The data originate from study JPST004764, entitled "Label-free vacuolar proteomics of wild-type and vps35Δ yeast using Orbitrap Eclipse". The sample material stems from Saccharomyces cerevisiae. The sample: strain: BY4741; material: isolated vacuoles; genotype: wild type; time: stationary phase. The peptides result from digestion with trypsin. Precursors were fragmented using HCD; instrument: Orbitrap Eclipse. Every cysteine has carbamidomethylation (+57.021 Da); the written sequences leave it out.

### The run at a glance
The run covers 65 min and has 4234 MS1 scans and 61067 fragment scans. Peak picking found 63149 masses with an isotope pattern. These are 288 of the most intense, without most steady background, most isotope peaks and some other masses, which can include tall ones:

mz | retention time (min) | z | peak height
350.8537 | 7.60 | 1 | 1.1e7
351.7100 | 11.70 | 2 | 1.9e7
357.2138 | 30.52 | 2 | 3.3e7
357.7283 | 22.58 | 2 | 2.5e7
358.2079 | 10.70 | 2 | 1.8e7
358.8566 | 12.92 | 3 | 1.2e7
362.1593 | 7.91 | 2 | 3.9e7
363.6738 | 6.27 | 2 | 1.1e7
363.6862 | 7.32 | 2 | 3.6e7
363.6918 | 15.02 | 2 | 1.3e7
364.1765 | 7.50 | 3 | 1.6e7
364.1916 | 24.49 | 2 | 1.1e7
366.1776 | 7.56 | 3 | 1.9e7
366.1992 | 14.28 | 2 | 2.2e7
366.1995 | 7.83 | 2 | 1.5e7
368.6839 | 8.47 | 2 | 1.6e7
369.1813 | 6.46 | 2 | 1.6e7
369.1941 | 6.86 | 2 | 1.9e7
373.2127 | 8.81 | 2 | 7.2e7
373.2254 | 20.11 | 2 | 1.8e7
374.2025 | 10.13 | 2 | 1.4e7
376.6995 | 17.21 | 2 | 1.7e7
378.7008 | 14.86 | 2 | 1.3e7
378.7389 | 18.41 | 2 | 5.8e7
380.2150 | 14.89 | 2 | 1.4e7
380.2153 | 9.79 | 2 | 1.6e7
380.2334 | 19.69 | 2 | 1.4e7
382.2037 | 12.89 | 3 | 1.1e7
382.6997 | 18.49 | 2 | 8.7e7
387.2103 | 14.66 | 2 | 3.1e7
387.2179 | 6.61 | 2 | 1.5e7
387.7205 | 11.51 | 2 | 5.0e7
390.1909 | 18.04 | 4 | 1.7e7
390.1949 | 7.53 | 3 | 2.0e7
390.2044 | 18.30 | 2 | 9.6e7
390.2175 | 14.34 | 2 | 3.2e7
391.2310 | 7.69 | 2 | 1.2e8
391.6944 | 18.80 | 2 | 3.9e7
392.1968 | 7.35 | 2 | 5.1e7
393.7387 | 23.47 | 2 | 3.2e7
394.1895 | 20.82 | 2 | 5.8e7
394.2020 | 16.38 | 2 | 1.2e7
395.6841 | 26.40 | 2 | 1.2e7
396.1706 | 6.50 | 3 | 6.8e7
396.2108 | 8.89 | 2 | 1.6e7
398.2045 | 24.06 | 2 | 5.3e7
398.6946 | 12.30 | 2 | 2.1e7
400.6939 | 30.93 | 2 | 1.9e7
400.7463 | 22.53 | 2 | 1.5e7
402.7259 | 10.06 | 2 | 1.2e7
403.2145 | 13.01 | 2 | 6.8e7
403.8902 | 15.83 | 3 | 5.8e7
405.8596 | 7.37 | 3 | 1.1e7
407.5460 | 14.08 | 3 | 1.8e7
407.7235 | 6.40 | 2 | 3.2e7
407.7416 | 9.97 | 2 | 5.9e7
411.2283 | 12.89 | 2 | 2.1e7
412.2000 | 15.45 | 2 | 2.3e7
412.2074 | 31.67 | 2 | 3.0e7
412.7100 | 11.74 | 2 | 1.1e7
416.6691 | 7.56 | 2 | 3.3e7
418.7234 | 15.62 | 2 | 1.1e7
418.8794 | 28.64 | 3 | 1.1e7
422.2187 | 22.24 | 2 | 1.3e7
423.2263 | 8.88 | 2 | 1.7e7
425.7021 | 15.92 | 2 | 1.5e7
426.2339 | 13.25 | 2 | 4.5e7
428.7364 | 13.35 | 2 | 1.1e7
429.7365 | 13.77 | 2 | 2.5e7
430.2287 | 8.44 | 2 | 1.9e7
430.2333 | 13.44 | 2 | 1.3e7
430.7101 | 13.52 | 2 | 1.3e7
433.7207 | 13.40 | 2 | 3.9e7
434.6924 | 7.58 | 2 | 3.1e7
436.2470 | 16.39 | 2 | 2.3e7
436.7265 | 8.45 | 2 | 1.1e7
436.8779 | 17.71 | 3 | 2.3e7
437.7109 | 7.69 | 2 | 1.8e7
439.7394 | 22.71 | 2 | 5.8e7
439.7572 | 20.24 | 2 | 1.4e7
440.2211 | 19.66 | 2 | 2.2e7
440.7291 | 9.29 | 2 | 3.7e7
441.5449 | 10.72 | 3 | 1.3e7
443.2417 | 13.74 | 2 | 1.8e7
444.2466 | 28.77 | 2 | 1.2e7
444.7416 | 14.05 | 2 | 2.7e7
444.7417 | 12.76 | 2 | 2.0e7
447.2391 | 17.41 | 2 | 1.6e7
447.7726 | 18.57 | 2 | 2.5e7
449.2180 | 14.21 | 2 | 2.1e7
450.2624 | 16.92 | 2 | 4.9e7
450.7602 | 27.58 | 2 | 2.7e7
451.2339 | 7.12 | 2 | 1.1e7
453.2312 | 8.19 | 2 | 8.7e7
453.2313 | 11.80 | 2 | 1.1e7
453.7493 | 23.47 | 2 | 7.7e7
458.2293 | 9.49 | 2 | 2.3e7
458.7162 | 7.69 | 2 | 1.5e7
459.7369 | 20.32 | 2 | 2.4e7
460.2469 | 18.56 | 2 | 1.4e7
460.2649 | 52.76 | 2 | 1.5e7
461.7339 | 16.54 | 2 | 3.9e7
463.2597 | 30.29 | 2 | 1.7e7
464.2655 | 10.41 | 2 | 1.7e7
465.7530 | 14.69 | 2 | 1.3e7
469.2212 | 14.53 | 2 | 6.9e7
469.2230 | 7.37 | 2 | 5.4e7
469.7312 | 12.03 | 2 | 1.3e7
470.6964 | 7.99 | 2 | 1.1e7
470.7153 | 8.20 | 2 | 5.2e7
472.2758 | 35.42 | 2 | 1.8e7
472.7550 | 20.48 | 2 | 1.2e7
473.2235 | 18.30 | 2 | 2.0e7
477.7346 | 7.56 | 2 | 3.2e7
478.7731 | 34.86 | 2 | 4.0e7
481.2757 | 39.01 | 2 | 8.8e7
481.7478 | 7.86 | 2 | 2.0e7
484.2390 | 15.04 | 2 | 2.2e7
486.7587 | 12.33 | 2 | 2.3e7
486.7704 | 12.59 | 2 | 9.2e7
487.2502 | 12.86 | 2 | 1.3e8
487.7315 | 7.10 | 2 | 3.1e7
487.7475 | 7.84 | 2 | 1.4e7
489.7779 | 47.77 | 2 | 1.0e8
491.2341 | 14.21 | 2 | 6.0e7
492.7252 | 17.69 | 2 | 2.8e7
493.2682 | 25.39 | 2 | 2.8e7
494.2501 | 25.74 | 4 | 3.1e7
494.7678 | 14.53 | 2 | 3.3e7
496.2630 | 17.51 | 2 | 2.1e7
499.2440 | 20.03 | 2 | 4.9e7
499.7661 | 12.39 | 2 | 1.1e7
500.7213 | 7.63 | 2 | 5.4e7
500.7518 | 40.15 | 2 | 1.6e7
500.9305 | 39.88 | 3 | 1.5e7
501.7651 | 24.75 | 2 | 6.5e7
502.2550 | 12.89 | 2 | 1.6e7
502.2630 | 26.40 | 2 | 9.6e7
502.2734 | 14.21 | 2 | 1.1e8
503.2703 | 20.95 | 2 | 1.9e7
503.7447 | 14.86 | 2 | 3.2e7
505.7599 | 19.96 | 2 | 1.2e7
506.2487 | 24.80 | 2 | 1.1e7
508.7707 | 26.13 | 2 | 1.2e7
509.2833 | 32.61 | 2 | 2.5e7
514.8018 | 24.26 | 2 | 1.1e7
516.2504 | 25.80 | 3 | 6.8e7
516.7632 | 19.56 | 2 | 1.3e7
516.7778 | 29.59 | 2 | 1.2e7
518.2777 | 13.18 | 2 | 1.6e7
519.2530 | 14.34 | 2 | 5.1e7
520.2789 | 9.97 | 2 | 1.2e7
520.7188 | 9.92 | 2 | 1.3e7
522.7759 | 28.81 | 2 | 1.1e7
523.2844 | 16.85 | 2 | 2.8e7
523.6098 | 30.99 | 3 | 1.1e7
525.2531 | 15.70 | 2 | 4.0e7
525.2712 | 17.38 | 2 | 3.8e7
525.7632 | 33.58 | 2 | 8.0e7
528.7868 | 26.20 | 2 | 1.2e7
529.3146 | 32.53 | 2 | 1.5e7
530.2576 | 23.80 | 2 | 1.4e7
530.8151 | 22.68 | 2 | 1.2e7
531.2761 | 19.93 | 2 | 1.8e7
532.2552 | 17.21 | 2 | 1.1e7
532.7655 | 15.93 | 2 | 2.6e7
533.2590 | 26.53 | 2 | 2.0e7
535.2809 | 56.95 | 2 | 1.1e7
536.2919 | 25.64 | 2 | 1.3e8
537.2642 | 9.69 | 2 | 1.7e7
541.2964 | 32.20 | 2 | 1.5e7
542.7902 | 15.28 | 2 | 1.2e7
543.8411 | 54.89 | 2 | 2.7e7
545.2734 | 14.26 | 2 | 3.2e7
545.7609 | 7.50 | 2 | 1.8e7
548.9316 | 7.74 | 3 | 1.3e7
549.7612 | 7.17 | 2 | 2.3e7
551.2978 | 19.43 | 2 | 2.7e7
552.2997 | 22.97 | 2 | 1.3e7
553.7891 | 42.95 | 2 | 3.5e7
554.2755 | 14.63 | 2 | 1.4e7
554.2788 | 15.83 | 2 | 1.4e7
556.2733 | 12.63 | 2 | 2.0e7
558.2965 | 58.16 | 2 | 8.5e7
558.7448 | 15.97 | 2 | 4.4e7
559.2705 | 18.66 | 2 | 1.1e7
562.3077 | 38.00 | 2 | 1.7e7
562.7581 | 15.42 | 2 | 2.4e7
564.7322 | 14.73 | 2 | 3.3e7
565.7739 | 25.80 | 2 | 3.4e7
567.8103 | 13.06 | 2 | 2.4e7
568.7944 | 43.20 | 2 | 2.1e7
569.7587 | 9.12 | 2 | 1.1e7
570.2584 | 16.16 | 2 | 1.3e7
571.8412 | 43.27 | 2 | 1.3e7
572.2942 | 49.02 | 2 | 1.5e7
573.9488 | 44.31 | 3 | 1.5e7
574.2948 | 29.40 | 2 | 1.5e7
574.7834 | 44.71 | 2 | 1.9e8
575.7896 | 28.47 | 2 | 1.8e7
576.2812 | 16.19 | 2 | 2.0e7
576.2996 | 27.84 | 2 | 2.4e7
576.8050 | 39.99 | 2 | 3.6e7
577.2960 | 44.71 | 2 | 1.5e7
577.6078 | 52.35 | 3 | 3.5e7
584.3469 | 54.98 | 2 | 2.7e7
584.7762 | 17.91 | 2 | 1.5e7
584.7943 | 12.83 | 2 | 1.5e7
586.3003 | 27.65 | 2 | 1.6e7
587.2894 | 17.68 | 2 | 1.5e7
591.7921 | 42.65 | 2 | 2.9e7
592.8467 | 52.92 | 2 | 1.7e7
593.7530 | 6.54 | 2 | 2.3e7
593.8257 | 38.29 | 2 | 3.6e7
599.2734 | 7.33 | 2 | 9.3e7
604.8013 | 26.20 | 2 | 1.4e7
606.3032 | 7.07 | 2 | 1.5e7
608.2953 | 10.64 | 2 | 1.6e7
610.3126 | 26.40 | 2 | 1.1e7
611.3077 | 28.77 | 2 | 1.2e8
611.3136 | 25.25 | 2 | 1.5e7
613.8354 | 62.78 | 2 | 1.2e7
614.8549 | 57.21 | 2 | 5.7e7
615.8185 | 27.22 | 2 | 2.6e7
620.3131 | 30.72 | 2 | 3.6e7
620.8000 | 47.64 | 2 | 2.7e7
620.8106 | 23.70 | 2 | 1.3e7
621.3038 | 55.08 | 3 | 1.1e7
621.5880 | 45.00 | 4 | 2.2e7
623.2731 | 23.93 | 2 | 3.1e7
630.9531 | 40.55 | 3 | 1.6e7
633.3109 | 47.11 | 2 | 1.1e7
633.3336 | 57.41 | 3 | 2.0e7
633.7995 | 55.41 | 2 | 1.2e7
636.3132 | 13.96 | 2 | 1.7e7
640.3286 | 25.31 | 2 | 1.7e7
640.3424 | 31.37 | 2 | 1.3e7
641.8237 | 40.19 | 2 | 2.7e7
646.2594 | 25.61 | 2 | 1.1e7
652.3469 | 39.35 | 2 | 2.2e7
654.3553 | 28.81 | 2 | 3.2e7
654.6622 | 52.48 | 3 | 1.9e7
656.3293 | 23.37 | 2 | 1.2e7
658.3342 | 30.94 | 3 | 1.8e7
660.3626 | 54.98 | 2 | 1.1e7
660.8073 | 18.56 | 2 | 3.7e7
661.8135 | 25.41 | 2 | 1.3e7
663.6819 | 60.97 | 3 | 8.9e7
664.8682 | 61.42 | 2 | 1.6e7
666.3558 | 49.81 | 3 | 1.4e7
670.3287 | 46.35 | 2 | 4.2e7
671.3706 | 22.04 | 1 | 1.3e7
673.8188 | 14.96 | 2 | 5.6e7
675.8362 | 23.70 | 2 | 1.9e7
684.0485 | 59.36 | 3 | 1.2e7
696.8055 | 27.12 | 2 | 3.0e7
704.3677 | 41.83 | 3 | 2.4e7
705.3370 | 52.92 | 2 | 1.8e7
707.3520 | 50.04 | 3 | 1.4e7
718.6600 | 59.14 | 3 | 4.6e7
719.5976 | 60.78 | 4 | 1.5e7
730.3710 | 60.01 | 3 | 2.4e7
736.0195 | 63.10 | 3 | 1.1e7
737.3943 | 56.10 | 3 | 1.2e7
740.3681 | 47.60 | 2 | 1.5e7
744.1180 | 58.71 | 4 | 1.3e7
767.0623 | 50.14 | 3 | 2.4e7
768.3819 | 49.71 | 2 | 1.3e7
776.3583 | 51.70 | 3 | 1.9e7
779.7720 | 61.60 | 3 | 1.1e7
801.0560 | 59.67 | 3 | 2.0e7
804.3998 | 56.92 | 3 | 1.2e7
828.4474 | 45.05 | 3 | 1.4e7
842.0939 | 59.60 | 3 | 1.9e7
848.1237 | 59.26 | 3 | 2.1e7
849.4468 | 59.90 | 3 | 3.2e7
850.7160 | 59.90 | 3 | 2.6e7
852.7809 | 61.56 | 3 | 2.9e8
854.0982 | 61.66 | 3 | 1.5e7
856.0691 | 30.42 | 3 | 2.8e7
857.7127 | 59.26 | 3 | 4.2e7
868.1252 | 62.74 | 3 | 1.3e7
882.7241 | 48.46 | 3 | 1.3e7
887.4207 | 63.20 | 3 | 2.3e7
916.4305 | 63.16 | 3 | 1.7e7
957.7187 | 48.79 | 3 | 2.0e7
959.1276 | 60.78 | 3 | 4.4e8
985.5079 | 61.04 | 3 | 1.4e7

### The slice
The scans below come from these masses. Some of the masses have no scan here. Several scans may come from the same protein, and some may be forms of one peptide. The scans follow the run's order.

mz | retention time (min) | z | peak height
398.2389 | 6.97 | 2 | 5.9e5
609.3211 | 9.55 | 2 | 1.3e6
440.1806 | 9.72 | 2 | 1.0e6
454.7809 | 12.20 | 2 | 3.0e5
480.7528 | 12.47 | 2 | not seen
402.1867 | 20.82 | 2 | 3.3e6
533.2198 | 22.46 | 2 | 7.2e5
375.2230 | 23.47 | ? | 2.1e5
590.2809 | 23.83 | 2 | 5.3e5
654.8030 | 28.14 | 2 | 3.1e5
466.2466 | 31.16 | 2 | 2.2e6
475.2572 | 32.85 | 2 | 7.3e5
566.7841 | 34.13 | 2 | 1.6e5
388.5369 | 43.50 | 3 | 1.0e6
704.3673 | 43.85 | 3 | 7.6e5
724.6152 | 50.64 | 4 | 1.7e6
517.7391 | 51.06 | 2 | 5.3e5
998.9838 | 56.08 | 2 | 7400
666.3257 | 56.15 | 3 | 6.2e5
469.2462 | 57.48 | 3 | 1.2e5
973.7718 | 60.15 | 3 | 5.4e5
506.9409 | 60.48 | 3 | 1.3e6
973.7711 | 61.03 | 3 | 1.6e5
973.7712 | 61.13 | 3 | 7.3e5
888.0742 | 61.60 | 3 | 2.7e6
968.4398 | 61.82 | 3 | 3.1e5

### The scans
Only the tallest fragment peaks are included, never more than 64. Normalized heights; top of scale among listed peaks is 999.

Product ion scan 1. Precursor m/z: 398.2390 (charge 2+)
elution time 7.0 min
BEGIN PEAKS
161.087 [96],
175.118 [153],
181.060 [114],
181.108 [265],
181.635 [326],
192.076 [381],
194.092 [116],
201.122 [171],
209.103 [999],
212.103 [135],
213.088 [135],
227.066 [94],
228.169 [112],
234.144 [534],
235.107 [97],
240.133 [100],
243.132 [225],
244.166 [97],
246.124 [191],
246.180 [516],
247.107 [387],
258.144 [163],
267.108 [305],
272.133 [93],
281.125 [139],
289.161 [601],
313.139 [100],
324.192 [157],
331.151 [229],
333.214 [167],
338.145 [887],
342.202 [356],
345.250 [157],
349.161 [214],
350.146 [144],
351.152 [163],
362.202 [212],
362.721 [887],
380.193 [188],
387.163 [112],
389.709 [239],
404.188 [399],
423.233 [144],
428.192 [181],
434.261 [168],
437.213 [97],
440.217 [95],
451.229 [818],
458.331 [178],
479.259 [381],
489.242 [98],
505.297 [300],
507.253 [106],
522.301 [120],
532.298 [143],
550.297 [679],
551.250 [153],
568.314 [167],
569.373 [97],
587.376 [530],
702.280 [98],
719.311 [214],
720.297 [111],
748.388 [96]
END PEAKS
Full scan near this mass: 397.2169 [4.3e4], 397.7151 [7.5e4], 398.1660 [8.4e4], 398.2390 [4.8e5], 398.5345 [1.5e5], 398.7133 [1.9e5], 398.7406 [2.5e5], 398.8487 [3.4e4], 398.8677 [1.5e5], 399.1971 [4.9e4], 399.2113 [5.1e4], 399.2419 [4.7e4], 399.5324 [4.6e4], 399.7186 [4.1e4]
Match: AHEIVVK (0.98)
Protein: Vacuolar serine-type carboxypeptidase ATG42 (ATG42, P38109)
Fragment ions:
- b(2), 209.103
- y(6)²⁺, 362.721
- b(3), 338.145
- b(4), 451.229
- b(5), 550.297
- y(5), 587.376
- y(2), 246.180
- int. HEIV, 479.259
- int. EIV, 342.202
- a(2), 181.108
- int. HEI, 380.193
- y(4), 458.331
- int. EIV-H2O, 324.192
- y(3), 345.250
- a(4), 423.233
- a(5), 522.301
- y(2)-H2O, 228.169

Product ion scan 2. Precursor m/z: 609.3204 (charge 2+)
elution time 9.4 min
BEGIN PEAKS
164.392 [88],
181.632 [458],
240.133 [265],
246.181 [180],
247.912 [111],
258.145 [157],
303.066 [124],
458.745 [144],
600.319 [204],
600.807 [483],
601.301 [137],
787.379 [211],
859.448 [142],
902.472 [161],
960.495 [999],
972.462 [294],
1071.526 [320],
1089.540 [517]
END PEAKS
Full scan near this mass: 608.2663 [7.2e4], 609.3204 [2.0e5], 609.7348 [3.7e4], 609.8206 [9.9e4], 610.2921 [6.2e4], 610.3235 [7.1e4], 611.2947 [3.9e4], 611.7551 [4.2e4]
Match: KETGEELGQVK (0.99)
Protein: Vacuolar serine-type carboxypeptidase ATG42 (ATG42, P38109)
Fragment ions:
- y(9), 960.495
- y(10), 1089.540
- prec-NH3²⁺, 600.807
- b(10), 1071.526
- b(9), 972.462
- b(2)-H2O, 240.133
- b(7), 787.379
- prec-H2O²⁺, 600.319
- y(2), 246.181
- b(2), 258.145
- y(8), 859.448

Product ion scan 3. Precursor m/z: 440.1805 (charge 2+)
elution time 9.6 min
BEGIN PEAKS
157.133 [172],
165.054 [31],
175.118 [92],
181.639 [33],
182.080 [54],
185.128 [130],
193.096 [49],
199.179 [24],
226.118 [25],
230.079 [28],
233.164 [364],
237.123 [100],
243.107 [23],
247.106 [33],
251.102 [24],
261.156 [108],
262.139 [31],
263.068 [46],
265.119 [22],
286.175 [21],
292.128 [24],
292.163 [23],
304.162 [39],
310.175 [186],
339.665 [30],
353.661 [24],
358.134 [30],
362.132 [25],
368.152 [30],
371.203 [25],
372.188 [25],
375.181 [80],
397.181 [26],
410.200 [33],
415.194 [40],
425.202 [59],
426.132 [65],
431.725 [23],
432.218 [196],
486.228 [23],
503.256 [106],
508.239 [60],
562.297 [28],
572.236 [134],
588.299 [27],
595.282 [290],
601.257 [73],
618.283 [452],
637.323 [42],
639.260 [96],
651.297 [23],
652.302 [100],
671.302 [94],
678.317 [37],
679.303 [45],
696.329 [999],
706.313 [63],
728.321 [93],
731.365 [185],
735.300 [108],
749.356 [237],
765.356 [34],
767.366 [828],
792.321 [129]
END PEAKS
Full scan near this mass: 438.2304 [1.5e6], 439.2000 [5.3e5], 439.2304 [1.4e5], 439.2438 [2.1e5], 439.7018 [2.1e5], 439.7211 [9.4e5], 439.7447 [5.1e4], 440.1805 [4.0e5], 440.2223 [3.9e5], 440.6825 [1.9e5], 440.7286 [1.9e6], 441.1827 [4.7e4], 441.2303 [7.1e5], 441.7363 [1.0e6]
Match: SGYM[+15.9949]DYK (0.90)
Protein: Vacuolar serine-type carboxypeptidase ATG42 (ATG42, P38109)
Fragment ions:
- y(2), 310.175
- y(4), 572.236
- y(6), 792.321
- y(5), 735.300
- y(5)-CH4SO, 671.302
- y(6)-CH4SO, 728.321
- y(4)-CH4SO, 508.239
- y(3), 425.202
- y(5)²⁺, 368.152
- y(2)-H2O, 292.163

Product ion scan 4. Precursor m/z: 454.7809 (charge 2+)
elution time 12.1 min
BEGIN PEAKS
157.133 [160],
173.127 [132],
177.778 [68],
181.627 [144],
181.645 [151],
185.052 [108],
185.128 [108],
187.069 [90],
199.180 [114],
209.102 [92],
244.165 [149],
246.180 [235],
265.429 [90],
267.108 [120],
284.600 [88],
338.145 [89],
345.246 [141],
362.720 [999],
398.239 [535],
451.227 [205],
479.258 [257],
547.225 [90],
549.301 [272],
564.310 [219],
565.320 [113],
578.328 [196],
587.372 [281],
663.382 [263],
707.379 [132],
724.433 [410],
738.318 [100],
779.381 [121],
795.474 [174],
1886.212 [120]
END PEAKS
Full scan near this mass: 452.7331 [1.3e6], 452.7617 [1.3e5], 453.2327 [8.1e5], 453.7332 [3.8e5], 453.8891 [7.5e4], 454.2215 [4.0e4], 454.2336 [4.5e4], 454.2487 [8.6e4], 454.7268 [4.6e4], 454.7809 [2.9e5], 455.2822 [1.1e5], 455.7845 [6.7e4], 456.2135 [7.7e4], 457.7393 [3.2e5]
Relative to scan 1, this peptide measures about 113.08 Da heavier. Shared peaks include that scan's y(2), y(3), y(5) and y(6)²⁺. Shifted by that mass: that scan's b(3) to 451.227 (b(4) here), b(4) to 564.310 (b(5) here), b(5) to 663.382 (b(6) here).
Match: IAHEIVVK (0.99)
Protein: Vacuolar serine-type carboxypeptidase ATG42 (ATG42, P38109)
Fragment ions:
- y(6)²⁺, 362.720
- y(7)²⁺, 398.239
- y(6), 724.433
- y(5), 587.372
- b(6), 663.382
- int. HEIV, 479.258
- y(2), 246.180
- b(5), 564.310
- b(4), 451.227
- y(7), 795.474
- a(2), 157.133
- y(3), 345.246
- int. HE, 267.108
- b(2), 185.128
- int. AH, 209.102
- int. AHE, 338.145

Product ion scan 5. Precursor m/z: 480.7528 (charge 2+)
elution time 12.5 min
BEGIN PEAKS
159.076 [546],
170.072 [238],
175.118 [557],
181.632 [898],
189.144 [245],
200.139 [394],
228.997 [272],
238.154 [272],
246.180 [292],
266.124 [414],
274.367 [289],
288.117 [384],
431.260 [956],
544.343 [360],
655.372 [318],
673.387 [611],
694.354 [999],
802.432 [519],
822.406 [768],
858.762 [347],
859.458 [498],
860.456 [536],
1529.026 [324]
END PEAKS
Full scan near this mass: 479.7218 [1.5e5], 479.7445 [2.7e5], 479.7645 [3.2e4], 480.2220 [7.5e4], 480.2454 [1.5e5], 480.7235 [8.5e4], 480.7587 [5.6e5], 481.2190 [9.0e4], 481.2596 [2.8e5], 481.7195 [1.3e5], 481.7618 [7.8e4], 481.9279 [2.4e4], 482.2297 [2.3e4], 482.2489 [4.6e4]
Match: TGEELGQVK (0.99)
Protein: Vacuolar serine-type carboxypeptidase ATG42 (ATG42, P38109)
Fragment ions:
- y(4), 431.260
- y(6), 673.387
- b(2), 159.076
- y(8) isotope, 860.456
- y(7), 802.432
- y(8), 859.458
- b(3), 288.117
- y(5), 544.343
- y(6)-H2O, 655.372
- y(2), 246.180

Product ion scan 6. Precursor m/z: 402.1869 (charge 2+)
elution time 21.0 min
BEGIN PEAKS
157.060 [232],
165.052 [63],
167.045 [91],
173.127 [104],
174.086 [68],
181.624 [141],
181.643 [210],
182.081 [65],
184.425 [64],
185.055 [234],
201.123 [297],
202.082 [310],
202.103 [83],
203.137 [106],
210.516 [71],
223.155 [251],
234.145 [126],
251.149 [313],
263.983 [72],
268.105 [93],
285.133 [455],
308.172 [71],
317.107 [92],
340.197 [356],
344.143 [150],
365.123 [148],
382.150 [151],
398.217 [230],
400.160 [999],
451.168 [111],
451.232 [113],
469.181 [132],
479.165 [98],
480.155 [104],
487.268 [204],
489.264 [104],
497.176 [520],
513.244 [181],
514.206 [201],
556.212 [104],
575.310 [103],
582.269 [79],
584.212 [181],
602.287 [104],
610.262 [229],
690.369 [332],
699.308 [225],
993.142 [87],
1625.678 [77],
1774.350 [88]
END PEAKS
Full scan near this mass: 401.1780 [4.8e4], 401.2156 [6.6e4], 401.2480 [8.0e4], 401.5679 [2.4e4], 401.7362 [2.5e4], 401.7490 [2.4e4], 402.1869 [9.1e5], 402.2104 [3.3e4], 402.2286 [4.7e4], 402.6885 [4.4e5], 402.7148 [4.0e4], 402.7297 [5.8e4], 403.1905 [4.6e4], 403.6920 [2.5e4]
Match: SNDFHIA (0.95)
Protein: Vacuolar serine-type carboxypeptidase ATG42 (ATG42, P38109)
Fragment ions:
- int. DFH, 400.160
- y(3), 340.197
- b(2), 202.082
- b(2)-NH3, 185.055
- int. FHI, 398.217
- y(6)-NH3, 699.308
- y(4), 487.268
- int. NDFH, 514.206
- int. DFHI, 513.244
- b(5)-NH3, 584.212
- y(2), 203.137
- y(5), 602.287
- b(3), 317.107
- a(2), 174.086

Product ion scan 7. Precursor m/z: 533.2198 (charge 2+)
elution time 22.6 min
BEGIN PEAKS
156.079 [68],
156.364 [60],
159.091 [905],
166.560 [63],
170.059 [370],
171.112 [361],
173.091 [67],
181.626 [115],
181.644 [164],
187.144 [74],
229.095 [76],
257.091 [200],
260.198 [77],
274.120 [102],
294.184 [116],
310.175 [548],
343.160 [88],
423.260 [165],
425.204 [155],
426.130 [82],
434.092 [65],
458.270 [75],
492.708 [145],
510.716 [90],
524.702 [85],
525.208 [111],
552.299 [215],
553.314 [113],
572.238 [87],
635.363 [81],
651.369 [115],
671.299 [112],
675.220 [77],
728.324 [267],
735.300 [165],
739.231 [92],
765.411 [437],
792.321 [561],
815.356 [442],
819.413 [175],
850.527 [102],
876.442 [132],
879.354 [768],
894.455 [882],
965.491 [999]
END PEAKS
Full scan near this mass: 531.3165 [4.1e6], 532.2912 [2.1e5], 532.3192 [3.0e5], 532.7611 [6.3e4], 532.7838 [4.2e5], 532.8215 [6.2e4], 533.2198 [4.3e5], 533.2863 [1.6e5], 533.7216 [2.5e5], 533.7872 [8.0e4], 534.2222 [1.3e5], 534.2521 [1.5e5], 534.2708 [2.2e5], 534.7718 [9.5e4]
Against scan 3, the neutral mass is about 186.08 Da heavier. The peaks in common include that scan's y(2), y(3), y(4), y(5) and y(6).
Match: WSGYM[+15.9949]DYK (0.99)
Protein: Vacuolar serine-type carboxypeptidase ATG42 (ATG42, P38109)
Fragment ions:
- imm(W), 159.091
- y(7), 879.354
- y(6), 792.321
- y(2), 310.175
- y(7)-CH4SO, 815.356
- y(6)-CH4SO, 728.324
- y(5), 735.300
- y(3), 425.204
- y(5)-CH4SO, 671.299
- prec-NH3²⁺ isotope, 525.208
- b(2), 274.120
- y(4), 572.238
- prec-NH3²⁺, 524.702
- int. YM[+15.9949]D, 426.130

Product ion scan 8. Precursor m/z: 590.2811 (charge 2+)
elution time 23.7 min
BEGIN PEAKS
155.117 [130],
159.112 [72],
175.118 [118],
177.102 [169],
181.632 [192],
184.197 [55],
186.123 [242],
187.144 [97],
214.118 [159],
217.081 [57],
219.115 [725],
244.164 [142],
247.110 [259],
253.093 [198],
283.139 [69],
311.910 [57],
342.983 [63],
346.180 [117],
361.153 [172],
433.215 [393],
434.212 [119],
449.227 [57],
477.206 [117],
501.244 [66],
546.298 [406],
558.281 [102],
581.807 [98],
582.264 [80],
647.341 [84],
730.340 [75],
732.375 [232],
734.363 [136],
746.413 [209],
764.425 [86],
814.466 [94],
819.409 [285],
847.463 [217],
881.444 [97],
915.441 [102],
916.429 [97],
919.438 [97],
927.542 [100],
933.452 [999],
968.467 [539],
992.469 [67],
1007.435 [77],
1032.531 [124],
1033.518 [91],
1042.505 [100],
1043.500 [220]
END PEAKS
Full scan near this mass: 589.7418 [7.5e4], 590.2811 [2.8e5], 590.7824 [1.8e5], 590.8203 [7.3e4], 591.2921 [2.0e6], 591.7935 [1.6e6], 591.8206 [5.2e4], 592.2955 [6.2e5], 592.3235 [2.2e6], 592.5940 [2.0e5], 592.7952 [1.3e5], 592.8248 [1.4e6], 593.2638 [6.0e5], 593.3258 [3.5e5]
Match: M[+15.9949]VNSWISGNR (0.99)
Protein: Vacuolar serine-type carboxypeptidase ATG42 (ATG42, P38109)
Fragment ions:
- y(8), 933.452
- a(2), 219.115
- y(5), 546.298
- y(4), 433.215
- y(7), 819.409
- b(2), 247.110
- int. VN-CO, 186.123
- y(6), 732.375
- b(3), 361.153
- int. VN, 214.118
- y(1), 175.118
- y(3), 346.180
- prec-CH4SO²⁺, 558.281
- y(8)-H2O, 915.441
- y(8)-NH3, 916.429
- int. NSWI, 501.244

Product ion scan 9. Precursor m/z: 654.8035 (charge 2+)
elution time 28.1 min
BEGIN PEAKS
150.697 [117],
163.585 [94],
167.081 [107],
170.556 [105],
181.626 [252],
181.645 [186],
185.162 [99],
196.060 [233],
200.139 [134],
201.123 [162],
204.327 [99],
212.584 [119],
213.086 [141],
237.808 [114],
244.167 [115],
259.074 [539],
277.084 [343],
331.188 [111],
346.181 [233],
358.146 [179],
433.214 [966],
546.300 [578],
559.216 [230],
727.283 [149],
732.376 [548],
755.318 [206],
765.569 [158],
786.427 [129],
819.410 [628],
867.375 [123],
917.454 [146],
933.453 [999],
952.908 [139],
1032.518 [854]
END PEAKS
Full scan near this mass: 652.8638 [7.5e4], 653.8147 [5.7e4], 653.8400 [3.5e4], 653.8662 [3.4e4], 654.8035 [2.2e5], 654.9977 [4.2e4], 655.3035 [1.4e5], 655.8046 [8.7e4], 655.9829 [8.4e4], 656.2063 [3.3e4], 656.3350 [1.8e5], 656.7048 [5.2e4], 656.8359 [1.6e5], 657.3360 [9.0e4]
Compared with scan 8, the neutral mass is about 129.04 Da heavier. The peaks in common include scan 8's y(3), y(4), y(5), y(6), y(7) and y(8).
Match: EM[+15.9949]VNSWISGNR (0.99)
Protein: Vacuolar serine-type carboxypeptidase ATG42 (ATG42, P38109)
Fragment ions:
- y(8), 933.453
- y(4), 433.214
- y(9), 1032.518
- y(7), 819.410
- y(5), 546.300
- y(6), 732.376
- b(2)-H2O, 259.074
- b(2), 277.084
- y(3), 346.181
- b(5)-H2O, 559.216
- b(3)-H2O, 358.146
- int. IS, 201.123
- b(2)-CH4SO, 213.086

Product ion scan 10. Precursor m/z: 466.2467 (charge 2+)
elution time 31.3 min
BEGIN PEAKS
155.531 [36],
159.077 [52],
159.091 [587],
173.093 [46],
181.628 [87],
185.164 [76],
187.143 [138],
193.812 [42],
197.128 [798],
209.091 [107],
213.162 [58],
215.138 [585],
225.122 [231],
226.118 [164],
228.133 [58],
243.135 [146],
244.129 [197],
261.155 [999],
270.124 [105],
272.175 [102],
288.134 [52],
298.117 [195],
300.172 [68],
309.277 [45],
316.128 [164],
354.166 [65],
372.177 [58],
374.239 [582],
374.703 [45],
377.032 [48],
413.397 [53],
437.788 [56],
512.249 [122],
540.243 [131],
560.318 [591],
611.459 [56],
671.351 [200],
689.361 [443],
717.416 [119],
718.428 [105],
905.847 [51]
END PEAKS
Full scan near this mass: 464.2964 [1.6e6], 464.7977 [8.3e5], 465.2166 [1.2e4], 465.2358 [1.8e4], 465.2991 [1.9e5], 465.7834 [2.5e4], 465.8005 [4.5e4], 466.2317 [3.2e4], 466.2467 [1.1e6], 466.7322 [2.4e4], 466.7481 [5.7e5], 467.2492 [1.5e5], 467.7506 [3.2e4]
Match: ELEWINK (0.95)
Protein: Vacuolar serine-type carboxypeptidase ATG42 (ATG42, P38109)
Fragment ions:
- y(2), 261.155
- y(4), 560.318
- imm(W), 159.091
- a(2), 215.138
- y(3), 374.239
- y(5), 689.361
- b(2)-H2O, 225.122
- y(2)-NH3, 244.129
- int. EW-H2O, 298.117
- int. EW, 316.128
- b(2), 243.135
- b(4)-H2O, 540.243
- int. WI-CO, 272.175
- int. WI, 300.172
- b(3)-H2O, 354.166
- int. IN, 228.133
- b(3), 372.177
- int. EW-CO, 288.134

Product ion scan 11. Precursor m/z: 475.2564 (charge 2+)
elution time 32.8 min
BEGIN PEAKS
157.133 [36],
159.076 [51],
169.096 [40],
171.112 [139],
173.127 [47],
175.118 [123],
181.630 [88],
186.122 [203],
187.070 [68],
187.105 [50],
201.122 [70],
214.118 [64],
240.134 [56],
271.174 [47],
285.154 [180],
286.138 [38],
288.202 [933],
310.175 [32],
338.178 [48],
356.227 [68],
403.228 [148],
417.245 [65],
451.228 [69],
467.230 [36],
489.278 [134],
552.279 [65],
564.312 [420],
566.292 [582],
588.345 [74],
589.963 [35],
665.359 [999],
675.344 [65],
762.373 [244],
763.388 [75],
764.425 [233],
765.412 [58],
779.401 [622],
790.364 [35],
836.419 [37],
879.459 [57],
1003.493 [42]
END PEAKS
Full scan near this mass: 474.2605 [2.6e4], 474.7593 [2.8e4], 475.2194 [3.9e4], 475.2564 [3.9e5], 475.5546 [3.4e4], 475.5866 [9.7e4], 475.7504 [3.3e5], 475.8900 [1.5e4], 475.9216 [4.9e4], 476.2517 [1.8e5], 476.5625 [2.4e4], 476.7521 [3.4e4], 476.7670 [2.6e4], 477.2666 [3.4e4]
Match: GLNVYDIR (0.99)
Protein: Vacuolar serine-type carboxypeptidase ATG42 (ATG42, P38109)
Fragment ions:
- y(5), 665.359
- y(2), 288.202
- y(6), 779.401
- y(4), 566.292
- y(6)-NH3, 762.373
- int. NV-CO, 186.122
- b(3), 285.154
- y(3), 403.228
- b(2), 171.112
- y(1), 175.118
- int. NV, 214.118
- y(2)-NH3, 271.174

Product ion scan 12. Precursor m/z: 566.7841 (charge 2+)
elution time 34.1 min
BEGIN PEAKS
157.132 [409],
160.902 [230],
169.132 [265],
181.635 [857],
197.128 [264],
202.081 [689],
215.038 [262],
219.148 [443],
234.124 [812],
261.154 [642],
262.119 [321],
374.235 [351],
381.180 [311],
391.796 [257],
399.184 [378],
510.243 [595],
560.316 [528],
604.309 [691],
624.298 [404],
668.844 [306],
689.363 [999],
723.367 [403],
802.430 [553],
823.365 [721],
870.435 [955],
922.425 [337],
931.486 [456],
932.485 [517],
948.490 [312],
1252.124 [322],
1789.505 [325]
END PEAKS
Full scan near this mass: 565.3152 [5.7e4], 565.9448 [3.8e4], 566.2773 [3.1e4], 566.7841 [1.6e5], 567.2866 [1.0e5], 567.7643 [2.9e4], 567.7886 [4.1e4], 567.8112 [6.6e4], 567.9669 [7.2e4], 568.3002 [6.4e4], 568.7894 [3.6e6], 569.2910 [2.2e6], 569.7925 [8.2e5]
Compared with scan 10, the neutral mass is about 201.07 Da heavier. Shared peaks include that scan's y(2), y(3), y(4) and y(5).
Match: SNELEWINK (0.99)
Protein: Vacuolar serine-type carboxypeptidase ATG42 (ATG42, P38109)
Fragment ions:
- y(5), 689.363
- b(2), 202.081
- y(2), 261.154
- y(6), 802.430
- y(4), 560.316
- y(7) isotope, 932.485
- y(7), 931.486
- y(3), 374.235

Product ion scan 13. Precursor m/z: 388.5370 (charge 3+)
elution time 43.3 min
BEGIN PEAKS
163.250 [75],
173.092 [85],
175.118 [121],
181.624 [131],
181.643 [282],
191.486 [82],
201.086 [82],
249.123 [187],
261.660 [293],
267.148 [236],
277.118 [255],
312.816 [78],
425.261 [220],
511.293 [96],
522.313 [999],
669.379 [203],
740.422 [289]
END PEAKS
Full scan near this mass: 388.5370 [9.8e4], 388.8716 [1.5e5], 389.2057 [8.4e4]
Match: FFEAFPHLR (0.99)
Protein: Vacuolar serine-type carboxypeptidase ATG42 (ATG42, P38109)
Fragment ions:
- y(4), 522.313
- y(4)²⁺, 261.660
- y(6), 740.422
- int. FE, 277.118
- a(2), 267.148
- y(3), 425.261
- y(5), 669.379
- int. FE-CO, 249.123
- y(1), 175.118
- int. EA-CO, 173.092
- int. EA, 201.086

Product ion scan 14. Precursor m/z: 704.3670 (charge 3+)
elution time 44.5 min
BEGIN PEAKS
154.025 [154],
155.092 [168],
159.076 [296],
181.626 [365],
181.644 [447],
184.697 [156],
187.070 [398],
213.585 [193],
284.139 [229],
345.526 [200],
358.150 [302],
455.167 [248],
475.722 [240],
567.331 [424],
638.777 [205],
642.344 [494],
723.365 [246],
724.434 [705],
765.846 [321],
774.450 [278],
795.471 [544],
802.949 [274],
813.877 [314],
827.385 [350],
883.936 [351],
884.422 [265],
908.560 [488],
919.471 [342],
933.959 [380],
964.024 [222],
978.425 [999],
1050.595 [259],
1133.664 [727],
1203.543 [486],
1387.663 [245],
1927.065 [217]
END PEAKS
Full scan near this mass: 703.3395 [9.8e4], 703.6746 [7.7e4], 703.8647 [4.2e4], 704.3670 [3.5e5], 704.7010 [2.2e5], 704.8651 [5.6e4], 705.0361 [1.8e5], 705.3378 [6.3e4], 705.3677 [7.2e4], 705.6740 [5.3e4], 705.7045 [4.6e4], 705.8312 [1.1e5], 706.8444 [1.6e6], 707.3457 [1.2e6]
Relative to scan 4, this peptide measures about 1202.53 Da heavier. Recurring here: scan 4's y(6) and y(7). Moved by the same mass: scan 4's b(2) to 1387.663 (b(13) here).
Match: GESYAGHYIPQIAHEIVVK (0.90)
Protein: Vacuolar serine-type carboxypeptidase ATG42 (ATG42, P38109)
Fragment ions:
- b(9), 978.425
- y(10), 1133.664
- y(6), 724.434
- y(7), 795.471
- y(17)³⁺, 642.344
- y(8), 908.560
- b(11), 1203.543
- y(10)²⁺, 567.331
- b(2), 187.070
- b(16)²⁺, 883.936
- b(15)²⁺, 827.385
- int. GHY, 358.150
- a(2), 159.076
- b(13), 1387.663

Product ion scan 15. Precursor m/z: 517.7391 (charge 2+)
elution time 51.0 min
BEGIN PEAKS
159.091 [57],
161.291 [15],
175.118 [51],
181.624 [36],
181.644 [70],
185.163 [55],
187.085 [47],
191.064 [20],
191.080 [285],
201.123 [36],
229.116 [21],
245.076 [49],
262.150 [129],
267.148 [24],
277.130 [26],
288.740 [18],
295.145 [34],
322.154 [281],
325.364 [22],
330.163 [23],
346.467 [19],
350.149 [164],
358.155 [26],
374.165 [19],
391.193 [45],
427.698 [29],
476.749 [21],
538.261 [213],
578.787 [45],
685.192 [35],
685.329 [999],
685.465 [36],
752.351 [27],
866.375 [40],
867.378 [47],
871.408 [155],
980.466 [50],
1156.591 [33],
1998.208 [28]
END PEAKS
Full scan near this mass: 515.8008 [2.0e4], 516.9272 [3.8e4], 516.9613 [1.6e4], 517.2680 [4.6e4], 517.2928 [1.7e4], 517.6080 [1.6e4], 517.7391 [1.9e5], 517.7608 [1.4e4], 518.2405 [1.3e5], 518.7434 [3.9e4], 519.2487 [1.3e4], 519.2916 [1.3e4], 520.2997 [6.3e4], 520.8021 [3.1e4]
Match: YWFFESR (0.99)
Protein: Vacuolar serine-type carboxypeptidase ATG42 (ATG42, P38109)
Fragment ions:
- y(5), 685.329
- a(2), 322.154
- y(4), 538.261
- b(2), 350.149
- y(6), 871.408
- y(2), 262.150
- imm(W), 159.091
- y(1), 175.118
- y(3), 391.193
- int. FF, 295.145
- y(6)-NH3²⁺, 427.698
- int. FF-CO, 267.148
- y(3)-NH3, 374.165

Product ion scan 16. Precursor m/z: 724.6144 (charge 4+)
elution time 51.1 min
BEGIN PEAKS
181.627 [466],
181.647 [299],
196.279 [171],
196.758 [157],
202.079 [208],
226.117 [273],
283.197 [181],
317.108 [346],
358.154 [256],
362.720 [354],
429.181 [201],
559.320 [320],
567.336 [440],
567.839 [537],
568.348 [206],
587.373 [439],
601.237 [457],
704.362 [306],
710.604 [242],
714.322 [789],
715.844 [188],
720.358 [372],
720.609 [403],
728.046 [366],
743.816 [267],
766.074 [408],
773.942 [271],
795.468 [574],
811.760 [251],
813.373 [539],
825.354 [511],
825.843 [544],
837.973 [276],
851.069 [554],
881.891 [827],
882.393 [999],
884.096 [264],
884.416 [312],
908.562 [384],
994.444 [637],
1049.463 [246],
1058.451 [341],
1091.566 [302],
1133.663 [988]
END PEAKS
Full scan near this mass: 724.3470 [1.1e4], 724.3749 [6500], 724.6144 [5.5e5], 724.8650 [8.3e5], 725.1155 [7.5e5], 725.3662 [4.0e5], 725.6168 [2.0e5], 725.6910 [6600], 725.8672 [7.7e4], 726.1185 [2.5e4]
Relative to scan 14, the neutral mass is about 784.35 Da heavier. The peaks in common include scan 14's y(7), y(8), y(10) and y(10)²⁺.
Match: SNDFHIAGESYAGHYIPQIAHEIVVK (0.99)
Protein: Vacuolar serine-type carboxypeptidase ATG42 (ATG42, P38109)
Fragment ions:
- b(16)²⁺ isotope, 882.393
- y(10), 1133.663
- b(16)²⁺, 881.891
- b(6), 714.322
- b(18)²⁺, 994.444
- y(7), 795.468
- b(23)³⁺, 851.069
- b(22)³⁺, 813.373
- y(10)²⁺ isotope, 567.839
- b(15)²⁺, 825.354
- b(5), 601.237
- y(10)²⁺, 567.336
- y(5), 587.373
- prec-NH3⁴⁺ isotope, 720.609
- y(8), 908.562
- prec-NH3⁴⁺, 720.358
- y(20)³⁺, 728.046
- y(6)²⁺, 362.720
- b(3), 317.108
- b(10), 1058.451
- y(19)³⁺, 704.362
- y(20)²⁺, 1091.566
- y(15)²⁺, 837.973
- int. PQ, 226.117
- y(13)²⁺, 773.942
- b(14)²⁺, 743.816
- b(24)³⁺, 884.096
- b(2), 202.079

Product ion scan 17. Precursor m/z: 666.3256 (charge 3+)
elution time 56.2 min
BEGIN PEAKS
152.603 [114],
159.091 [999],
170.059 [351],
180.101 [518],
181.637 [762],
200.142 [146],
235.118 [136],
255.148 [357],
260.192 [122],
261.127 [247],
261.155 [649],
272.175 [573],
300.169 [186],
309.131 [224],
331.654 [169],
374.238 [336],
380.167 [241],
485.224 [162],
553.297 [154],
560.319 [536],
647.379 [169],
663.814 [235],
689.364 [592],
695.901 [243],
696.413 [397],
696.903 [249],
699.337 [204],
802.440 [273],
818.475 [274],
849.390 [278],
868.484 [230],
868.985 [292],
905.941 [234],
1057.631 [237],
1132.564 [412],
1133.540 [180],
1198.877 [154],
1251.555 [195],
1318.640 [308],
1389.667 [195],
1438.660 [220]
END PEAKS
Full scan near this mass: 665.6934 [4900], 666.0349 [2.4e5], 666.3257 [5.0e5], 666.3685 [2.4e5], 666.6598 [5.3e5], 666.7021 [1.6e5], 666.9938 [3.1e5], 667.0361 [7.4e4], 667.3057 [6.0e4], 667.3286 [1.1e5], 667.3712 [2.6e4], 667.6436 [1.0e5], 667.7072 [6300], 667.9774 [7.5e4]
Against scan 12, the neutral mass is about 864.40 Da heavier. Shared peaks include scan 12's y(2), y(3), y(4), y(5) and y(6).
Match: WLGNHAWSNELEWINK (0.99)
Protein: Vacuolar serine-type carboxypeptidase ATG42 (ATG42, P38109)
Fragment ions:
- imm(W), 159.091
- y(2), 261.155
- y(5), 689.364
- a(2), 272.175
- y(4), 560.319
- y(9), 1132.564
- y(3), 374.238
- y(10), 1318.640
- y(14)²⁺, 849.390
- y(6), 802.440
- int. GNHA, 380.167
- y(15)²⁺, 905.941
- int. GNH, 309.131
- y(11), 1389.667
- b(2), 300.169
- b(6)-NH3²⁺, 331.654

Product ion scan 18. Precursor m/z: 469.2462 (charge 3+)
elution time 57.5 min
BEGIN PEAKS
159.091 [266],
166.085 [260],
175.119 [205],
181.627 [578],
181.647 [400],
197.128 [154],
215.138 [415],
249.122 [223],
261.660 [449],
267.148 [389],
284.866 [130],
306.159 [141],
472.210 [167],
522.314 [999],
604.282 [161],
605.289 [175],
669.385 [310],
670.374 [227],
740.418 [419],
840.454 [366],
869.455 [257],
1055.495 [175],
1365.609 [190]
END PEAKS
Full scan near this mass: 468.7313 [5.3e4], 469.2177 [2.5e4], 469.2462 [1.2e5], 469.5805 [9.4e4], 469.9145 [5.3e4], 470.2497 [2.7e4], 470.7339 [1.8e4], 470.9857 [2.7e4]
Compared with scan 13, the neutral mass is about 242.13 Da heavier. Shared peaks include scan 13's y(1), y(4), y(4)²⁺, y(5) and y(6).
Match: ELFFEAFPHLR (0.99)
Protein: Vacuolar serine-type carboxypeptidase ATG42 (ATG42, P38109)
Fragment ions:
- y(4), 522.314
- y(4)²⁺, 261.660
- y(6), 740.418
- a(2), 215.138
- y(5), 669.385
- y(7), 869.455
- y(1), 175.119

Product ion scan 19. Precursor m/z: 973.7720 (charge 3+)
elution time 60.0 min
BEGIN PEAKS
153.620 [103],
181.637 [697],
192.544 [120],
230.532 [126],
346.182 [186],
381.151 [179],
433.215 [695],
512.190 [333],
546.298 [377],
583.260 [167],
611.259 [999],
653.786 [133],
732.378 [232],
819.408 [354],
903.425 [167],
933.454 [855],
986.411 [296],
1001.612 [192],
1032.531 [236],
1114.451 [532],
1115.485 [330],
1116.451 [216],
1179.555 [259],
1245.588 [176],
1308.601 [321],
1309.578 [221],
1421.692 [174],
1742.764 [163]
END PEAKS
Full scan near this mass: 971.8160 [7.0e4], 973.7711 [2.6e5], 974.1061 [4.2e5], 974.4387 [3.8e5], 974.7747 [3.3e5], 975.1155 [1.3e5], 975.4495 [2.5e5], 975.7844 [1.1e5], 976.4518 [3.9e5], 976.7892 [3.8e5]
Compared with scan 9, the neutral mass is about 1610.70 Da heavier. The peaks in common include scan 9's y(3), y(4), y(5), y(6), y(7) and y(8).
Match: DAGHMVPYDQPEASLEM[+15.9949]VNSWISGNR (0.99)
Protein: Vacuolar serine-type carboxypeptidase ATG42 (ATG42, P38109)
Fragment ions:
- b(6), 611.259
- y(8), 933.454
- y(4), 433.215
- b(10), 1114.451
- y(5), 546.298
- y(7), 819.408
- b(5), 512.190
- y(11), 1308.601
- b(9), 986.411
- y(10), 1179.555
- y(6), 732.378
- y(3), 346.182
- b(4), 381.151
- y(12), 1421.692
- y(16)²⁺, 903.425

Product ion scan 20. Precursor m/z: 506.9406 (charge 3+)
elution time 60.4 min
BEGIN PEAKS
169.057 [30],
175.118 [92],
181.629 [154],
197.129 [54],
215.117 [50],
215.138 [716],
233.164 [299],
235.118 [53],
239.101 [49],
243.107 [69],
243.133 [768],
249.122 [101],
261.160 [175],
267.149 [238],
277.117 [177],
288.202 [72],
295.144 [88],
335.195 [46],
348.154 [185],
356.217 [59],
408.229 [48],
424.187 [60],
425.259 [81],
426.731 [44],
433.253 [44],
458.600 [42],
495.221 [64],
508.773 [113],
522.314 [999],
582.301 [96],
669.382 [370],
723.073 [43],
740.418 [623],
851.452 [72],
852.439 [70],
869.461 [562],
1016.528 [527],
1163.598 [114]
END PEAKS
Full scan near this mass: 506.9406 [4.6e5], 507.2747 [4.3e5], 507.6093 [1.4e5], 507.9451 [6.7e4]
Compared with scan 18, this peptide measures about 113.08 Da heavier. The peaks in common include that scan's y(1), y(4), y(5), y(6) and y(7).
Match: LELFFEAFPHLR (0.99)
Protein: Vacuolar serine-type carboxypeptidase ATG42 (ATG42, P38109)
Fragment ions:
- y(4), 522.314
- b(2), 243.133
- a(2), 215.138
- y(6), 740.418
- y(7), 869.461
- y(8), 1016.528
- y(5), 669.382
- int. LF-CO, 233.164
- int. FF-CO, 267.149
- int. FEA, 348.154
- int. FE, 277.117
- int. LF, 261.160
- y(9), 1163.598
- y(8)²⁺, 508.773
- int. FE-CO, 249.122
- y(9)²⁺, 582.301
- y(1), 175.118
- int. FF, 295.144
- y(3), 425.259
- y(2), 288.202
- y(7)-H2O, 851.452
- y(7)-NH3, 852.439
- int. FFEA, 495.221
- int. FFE, 424.187
- b(3), 356.217
- int. PH, 235.118
- int. LFF, 408.229
- y(5)²⁺, 335.195

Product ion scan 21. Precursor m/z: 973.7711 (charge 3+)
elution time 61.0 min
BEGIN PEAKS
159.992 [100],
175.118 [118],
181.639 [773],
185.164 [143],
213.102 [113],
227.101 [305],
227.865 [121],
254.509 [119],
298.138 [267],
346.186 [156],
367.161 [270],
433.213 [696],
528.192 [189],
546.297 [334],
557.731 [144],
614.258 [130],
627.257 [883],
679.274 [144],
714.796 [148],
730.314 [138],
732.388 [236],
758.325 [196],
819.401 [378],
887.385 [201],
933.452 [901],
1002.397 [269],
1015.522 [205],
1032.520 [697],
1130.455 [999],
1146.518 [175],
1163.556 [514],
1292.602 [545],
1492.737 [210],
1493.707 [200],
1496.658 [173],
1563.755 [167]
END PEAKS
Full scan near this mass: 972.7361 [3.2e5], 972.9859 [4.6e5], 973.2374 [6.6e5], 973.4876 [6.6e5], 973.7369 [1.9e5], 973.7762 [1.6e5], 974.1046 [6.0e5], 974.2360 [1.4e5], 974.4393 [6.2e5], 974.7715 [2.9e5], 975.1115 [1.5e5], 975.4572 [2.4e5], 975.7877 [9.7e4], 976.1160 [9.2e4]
Same precursor as scan 19. A modification may sit on another residue here, which would move the fragments between the two sites. The peaks in common include scan 19's y(3), y(4), y(5), y(6), y(7) and y(8).
Match: DAGHM[+15.9949]VPYDQPEASLEMVNSWISGNR (0.99)
Protein: Vacuolar serine-type carboxypeptidase ATG42 (ATG42, P38109)
Fragment ions:
- b(10), 1130.455
- y(8), 933.452
- b(6), 627.257
- y(9), 1032.520
- y(4), 433.213
- y(11), 1292.602
- y(10), 1163.556
- y(7), 819.401
- y(5), 546.297
- int. PE, 227.101
- b(9), 1002.397
- int. PEA, 298.138
- y(6), 732.388
- y(13), 1492.737
- b(8), 887.385
- b(5), 528.192
- y(10)-NH3, 1146.518
- y(14), 1563.755
- y(3), 346.186
- b(11)²⁺, 614.258
- y(1), 175.118

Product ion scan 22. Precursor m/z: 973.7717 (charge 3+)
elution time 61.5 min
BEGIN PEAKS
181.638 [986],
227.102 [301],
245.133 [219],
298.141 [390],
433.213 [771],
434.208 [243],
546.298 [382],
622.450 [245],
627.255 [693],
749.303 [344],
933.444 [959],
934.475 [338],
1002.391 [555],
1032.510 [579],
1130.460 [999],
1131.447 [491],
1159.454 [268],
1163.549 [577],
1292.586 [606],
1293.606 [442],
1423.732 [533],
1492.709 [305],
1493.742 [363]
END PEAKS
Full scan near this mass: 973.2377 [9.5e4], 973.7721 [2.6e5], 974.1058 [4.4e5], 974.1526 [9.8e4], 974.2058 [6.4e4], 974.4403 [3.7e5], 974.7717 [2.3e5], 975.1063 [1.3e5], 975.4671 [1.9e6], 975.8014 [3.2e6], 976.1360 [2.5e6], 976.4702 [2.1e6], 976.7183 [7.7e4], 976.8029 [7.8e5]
The same precursor as scan 19. A modification may sit on another residue here, which would move the fragments between the two sites. Shared peaks include that scan's y(4), y(5) and y(8).
Match: DAGHM[+15.9949]VPYDQPEASLEMVNSWISGNR (0.90)
Protein: Vacuolar serine-type carboxypeptidase ATG42 (ATG42, P38109)
Fragment ions:
- b(10), 1130.460
- y(8), 933.444
- y(4), 433.213
- b(6), 627.255
- y(11), 1292.586
- y(9), 1032.510
- y(10), 1163.549
- b(9), 1002.391
- y(5), 546.298
- b(14)-NH3²⁺, 749.303
- y(13), 1492.709
- int. PE, 227.102

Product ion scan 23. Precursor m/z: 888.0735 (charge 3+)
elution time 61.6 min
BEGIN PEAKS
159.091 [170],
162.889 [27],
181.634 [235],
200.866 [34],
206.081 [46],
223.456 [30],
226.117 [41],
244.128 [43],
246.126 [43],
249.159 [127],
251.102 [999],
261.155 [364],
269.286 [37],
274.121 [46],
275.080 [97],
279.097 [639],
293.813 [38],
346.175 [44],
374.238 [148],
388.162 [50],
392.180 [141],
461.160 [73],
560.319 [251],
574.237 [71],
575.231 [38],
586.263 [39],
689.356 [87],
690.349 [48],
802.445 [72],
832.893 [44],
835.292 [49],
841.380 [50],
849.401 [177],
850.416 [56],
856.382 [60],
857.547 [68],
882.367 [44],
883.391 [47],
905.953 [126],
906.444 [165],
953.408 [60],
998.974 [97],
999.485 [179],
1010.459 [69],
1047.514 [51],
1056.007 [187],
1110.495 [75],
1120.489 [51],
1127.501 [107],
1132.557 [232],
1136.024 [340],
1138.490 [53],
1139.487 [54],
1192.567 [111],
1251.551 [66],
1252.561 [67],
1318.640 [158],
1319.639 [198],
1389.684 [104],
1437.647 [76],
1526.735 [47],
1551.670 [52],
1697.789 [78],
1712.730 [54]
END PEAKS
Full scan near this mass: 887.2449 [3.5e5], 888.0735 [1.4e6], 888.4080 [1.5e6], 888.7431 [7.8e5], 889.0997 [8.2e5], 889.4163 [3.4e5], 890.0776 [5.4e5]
Compared with scan 17, this peptide measures about 665.24 Da heavier. Shared peaks include that scan's y(4), y(5), y(6), y(9), y(10), y(11), y(14)²⁺ and y(15)²⁺.
Match: DYICNWLGNHAWSNELEWINK (0.99)
Protein: Vacuolar serine-type carboxypeptidase ATG42 (ATG42, P38109)
Fragment ions:
- a(2), 251.102
- b(2), 279.097
- y(2), 261.155
- y(18)²⁺, 1136.024
- y(4), 560.319
- y(9), 1132.557
- y(10) isotope, 1319.639
- y(17)²⁺, 1056.007
- y(14)²⁺, 849.401
- imm(W), 159.091
- y(10), 1318.640
- y(3), 374.238
- b(3), 392.180
- y(15)²⁺, 905.953
- y(19)²⁺, 1192.567
- y(18)-NH3²⁺, 1127.501
- y(11), 1389.684
- int. CN, 275.080
- y(16)²⁺, 998.974
- y(5), 689.356
- y(14), 1697.789
- int. CNW, 461.160
- y(6), 802.445
- int. ICN, 388.162
- y(12), 1526.735
- int. IC, 274.121
- int. IC-CO, 246.126
- y(2)-NH3, 244.128

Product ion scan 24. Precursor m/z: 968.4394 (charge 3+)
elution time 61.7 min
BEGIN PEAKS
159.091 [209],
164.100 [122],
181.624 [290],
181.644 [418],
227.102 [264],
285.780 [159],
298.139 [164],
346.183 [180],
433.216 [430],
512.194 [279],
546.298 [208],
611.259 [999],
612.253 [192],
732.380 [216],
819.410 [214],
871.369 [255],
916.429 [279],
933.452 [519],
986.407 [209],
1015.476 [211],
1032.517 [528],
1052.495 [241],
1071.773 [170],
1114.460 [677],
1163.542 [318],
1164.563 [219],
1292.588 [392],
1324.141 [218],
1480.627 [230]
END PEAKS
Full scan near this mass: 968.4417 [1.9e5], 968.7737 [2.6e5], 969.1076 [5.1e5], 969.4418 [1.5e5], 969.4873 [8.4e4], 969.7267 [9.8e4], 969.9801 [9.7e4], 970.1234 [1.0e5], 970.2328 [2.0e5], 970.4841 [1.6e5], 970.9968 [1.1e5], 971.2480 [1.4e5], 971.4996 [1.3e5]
Compared with scan 21, the neutral mass is about 16.00 Da lighter. The peaks in common include scan 21's y(4), y(5), y(6), y(7), y(8), y(9), y(10) and y(11). Shifted by that mass: that scan's b(5) to 512.194, b(6) to 611.259, b(9) to 986.407, b(10) to 1114.460.
Match: DAGHMVPYDQPEASLEMVNSWISGNR (0.99)
Protein: Vacuolar serine-type carboxypeptidase ATG42 (ATG42, P38109)
Fragment ions:
- b(6), 611.259
- b(10), 1114.460
- y(9), 1032.517
- y(8), 933.452
- y(4), 433.216
- y(11), 1292.588
- y(10), 1163.542
- b(5), 512.194
- y(8)-NH3, 916.429
- int. PE, 227.102
- b(8), 871.369
- b(14)-H2O, 1480.627
- y(6), 732.380
- y(7), 819.410
- y(9)-NH3, 1015.476
- imm(W), 159.091
- b(9), 986.407
- y(5), 546.298
- y(3), 346.183
- int. PEA, 298.139

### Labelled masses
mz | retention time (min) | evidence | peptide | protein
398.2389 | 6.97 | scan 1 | AHEIVVK | ATG42
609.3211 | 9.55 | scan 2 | KETGEELGQVK | ATG42
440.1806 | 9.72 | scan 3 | SGYM[+15.9949]DYK | ATG42
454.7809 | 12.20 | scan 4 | IAHEIVVK | ATG42
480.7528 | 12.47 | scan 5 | TGEELGQVK | ATG42
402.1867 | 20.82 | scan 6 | SNDFHIA | ATG42
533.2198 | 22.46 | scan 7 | WSGYM[+15.9949]DYK | ATG42
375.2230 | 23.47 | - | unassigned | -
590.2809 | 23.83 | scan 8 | M[+15.9949]VNSWISGNR | ATG42
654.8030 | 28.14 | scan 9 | EM[+15.9949]VNSWISGNR | ATG42
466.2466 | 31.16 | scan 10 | ELEWINK | ATG42
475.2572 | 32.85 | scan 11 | GLNVYDIR | ATG42
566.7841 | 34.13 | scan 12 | SNELEWINK | ATG42
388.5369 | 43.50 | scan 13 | FFEAFPHLR | ATG42
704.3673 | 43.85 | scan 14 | GESYAGHYIPQIAHEIVVK | ATG42
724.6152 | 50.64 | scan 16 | SNDFHIAGESYAGHYIPQIAHEIVVK | ATG42
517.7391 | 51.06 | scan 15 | YWFFESR | ATG42
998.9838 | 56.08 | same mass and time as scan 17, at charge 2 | WLGNHAWSNELEWINK | ATG42
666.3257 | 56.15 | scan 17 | WLGNHAWSNELEWINK | ATG42
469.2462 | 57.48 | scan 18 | ELFFEAFPHLR | ATG42
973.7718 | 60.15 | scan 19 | DAGHMVPYDQPEASLEM[+15.9949]VNSWISGNR | ATG42
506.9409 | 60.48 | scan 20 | LELFFEAFPHLR | ATG42
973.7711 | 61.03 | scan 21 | DAGHM[+15.9949]VPYDQPEASLEMVNSWISGNR | ATG42
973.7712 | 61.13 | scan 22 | DAGHM[+15.9949]VPYDQPEASLEMVNSWISGNR | ATG42
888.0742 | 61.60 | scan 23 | DYICNWLGNHAWSNELEWINK | ATG42
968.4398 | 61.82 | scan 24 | DAGHMVPYDQPEASLEMVNSWISGNR | ATG42

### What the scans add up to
- Scans 1, 2, 3, 4, 5, 6, 7, 8, 9, 10, 11, 12, 13, 14, 15, 16, 17, 18, 19, 20, 21, 22, 23 and 24: 21 peptides of Vacuolar serine-type carboxypeptidase ATG42 (ATG42, P38109). These scans cover residues 94-101, 108-114, 198-235, 326-333, 415-435, 449-459 and 471-496 of its 508 residues.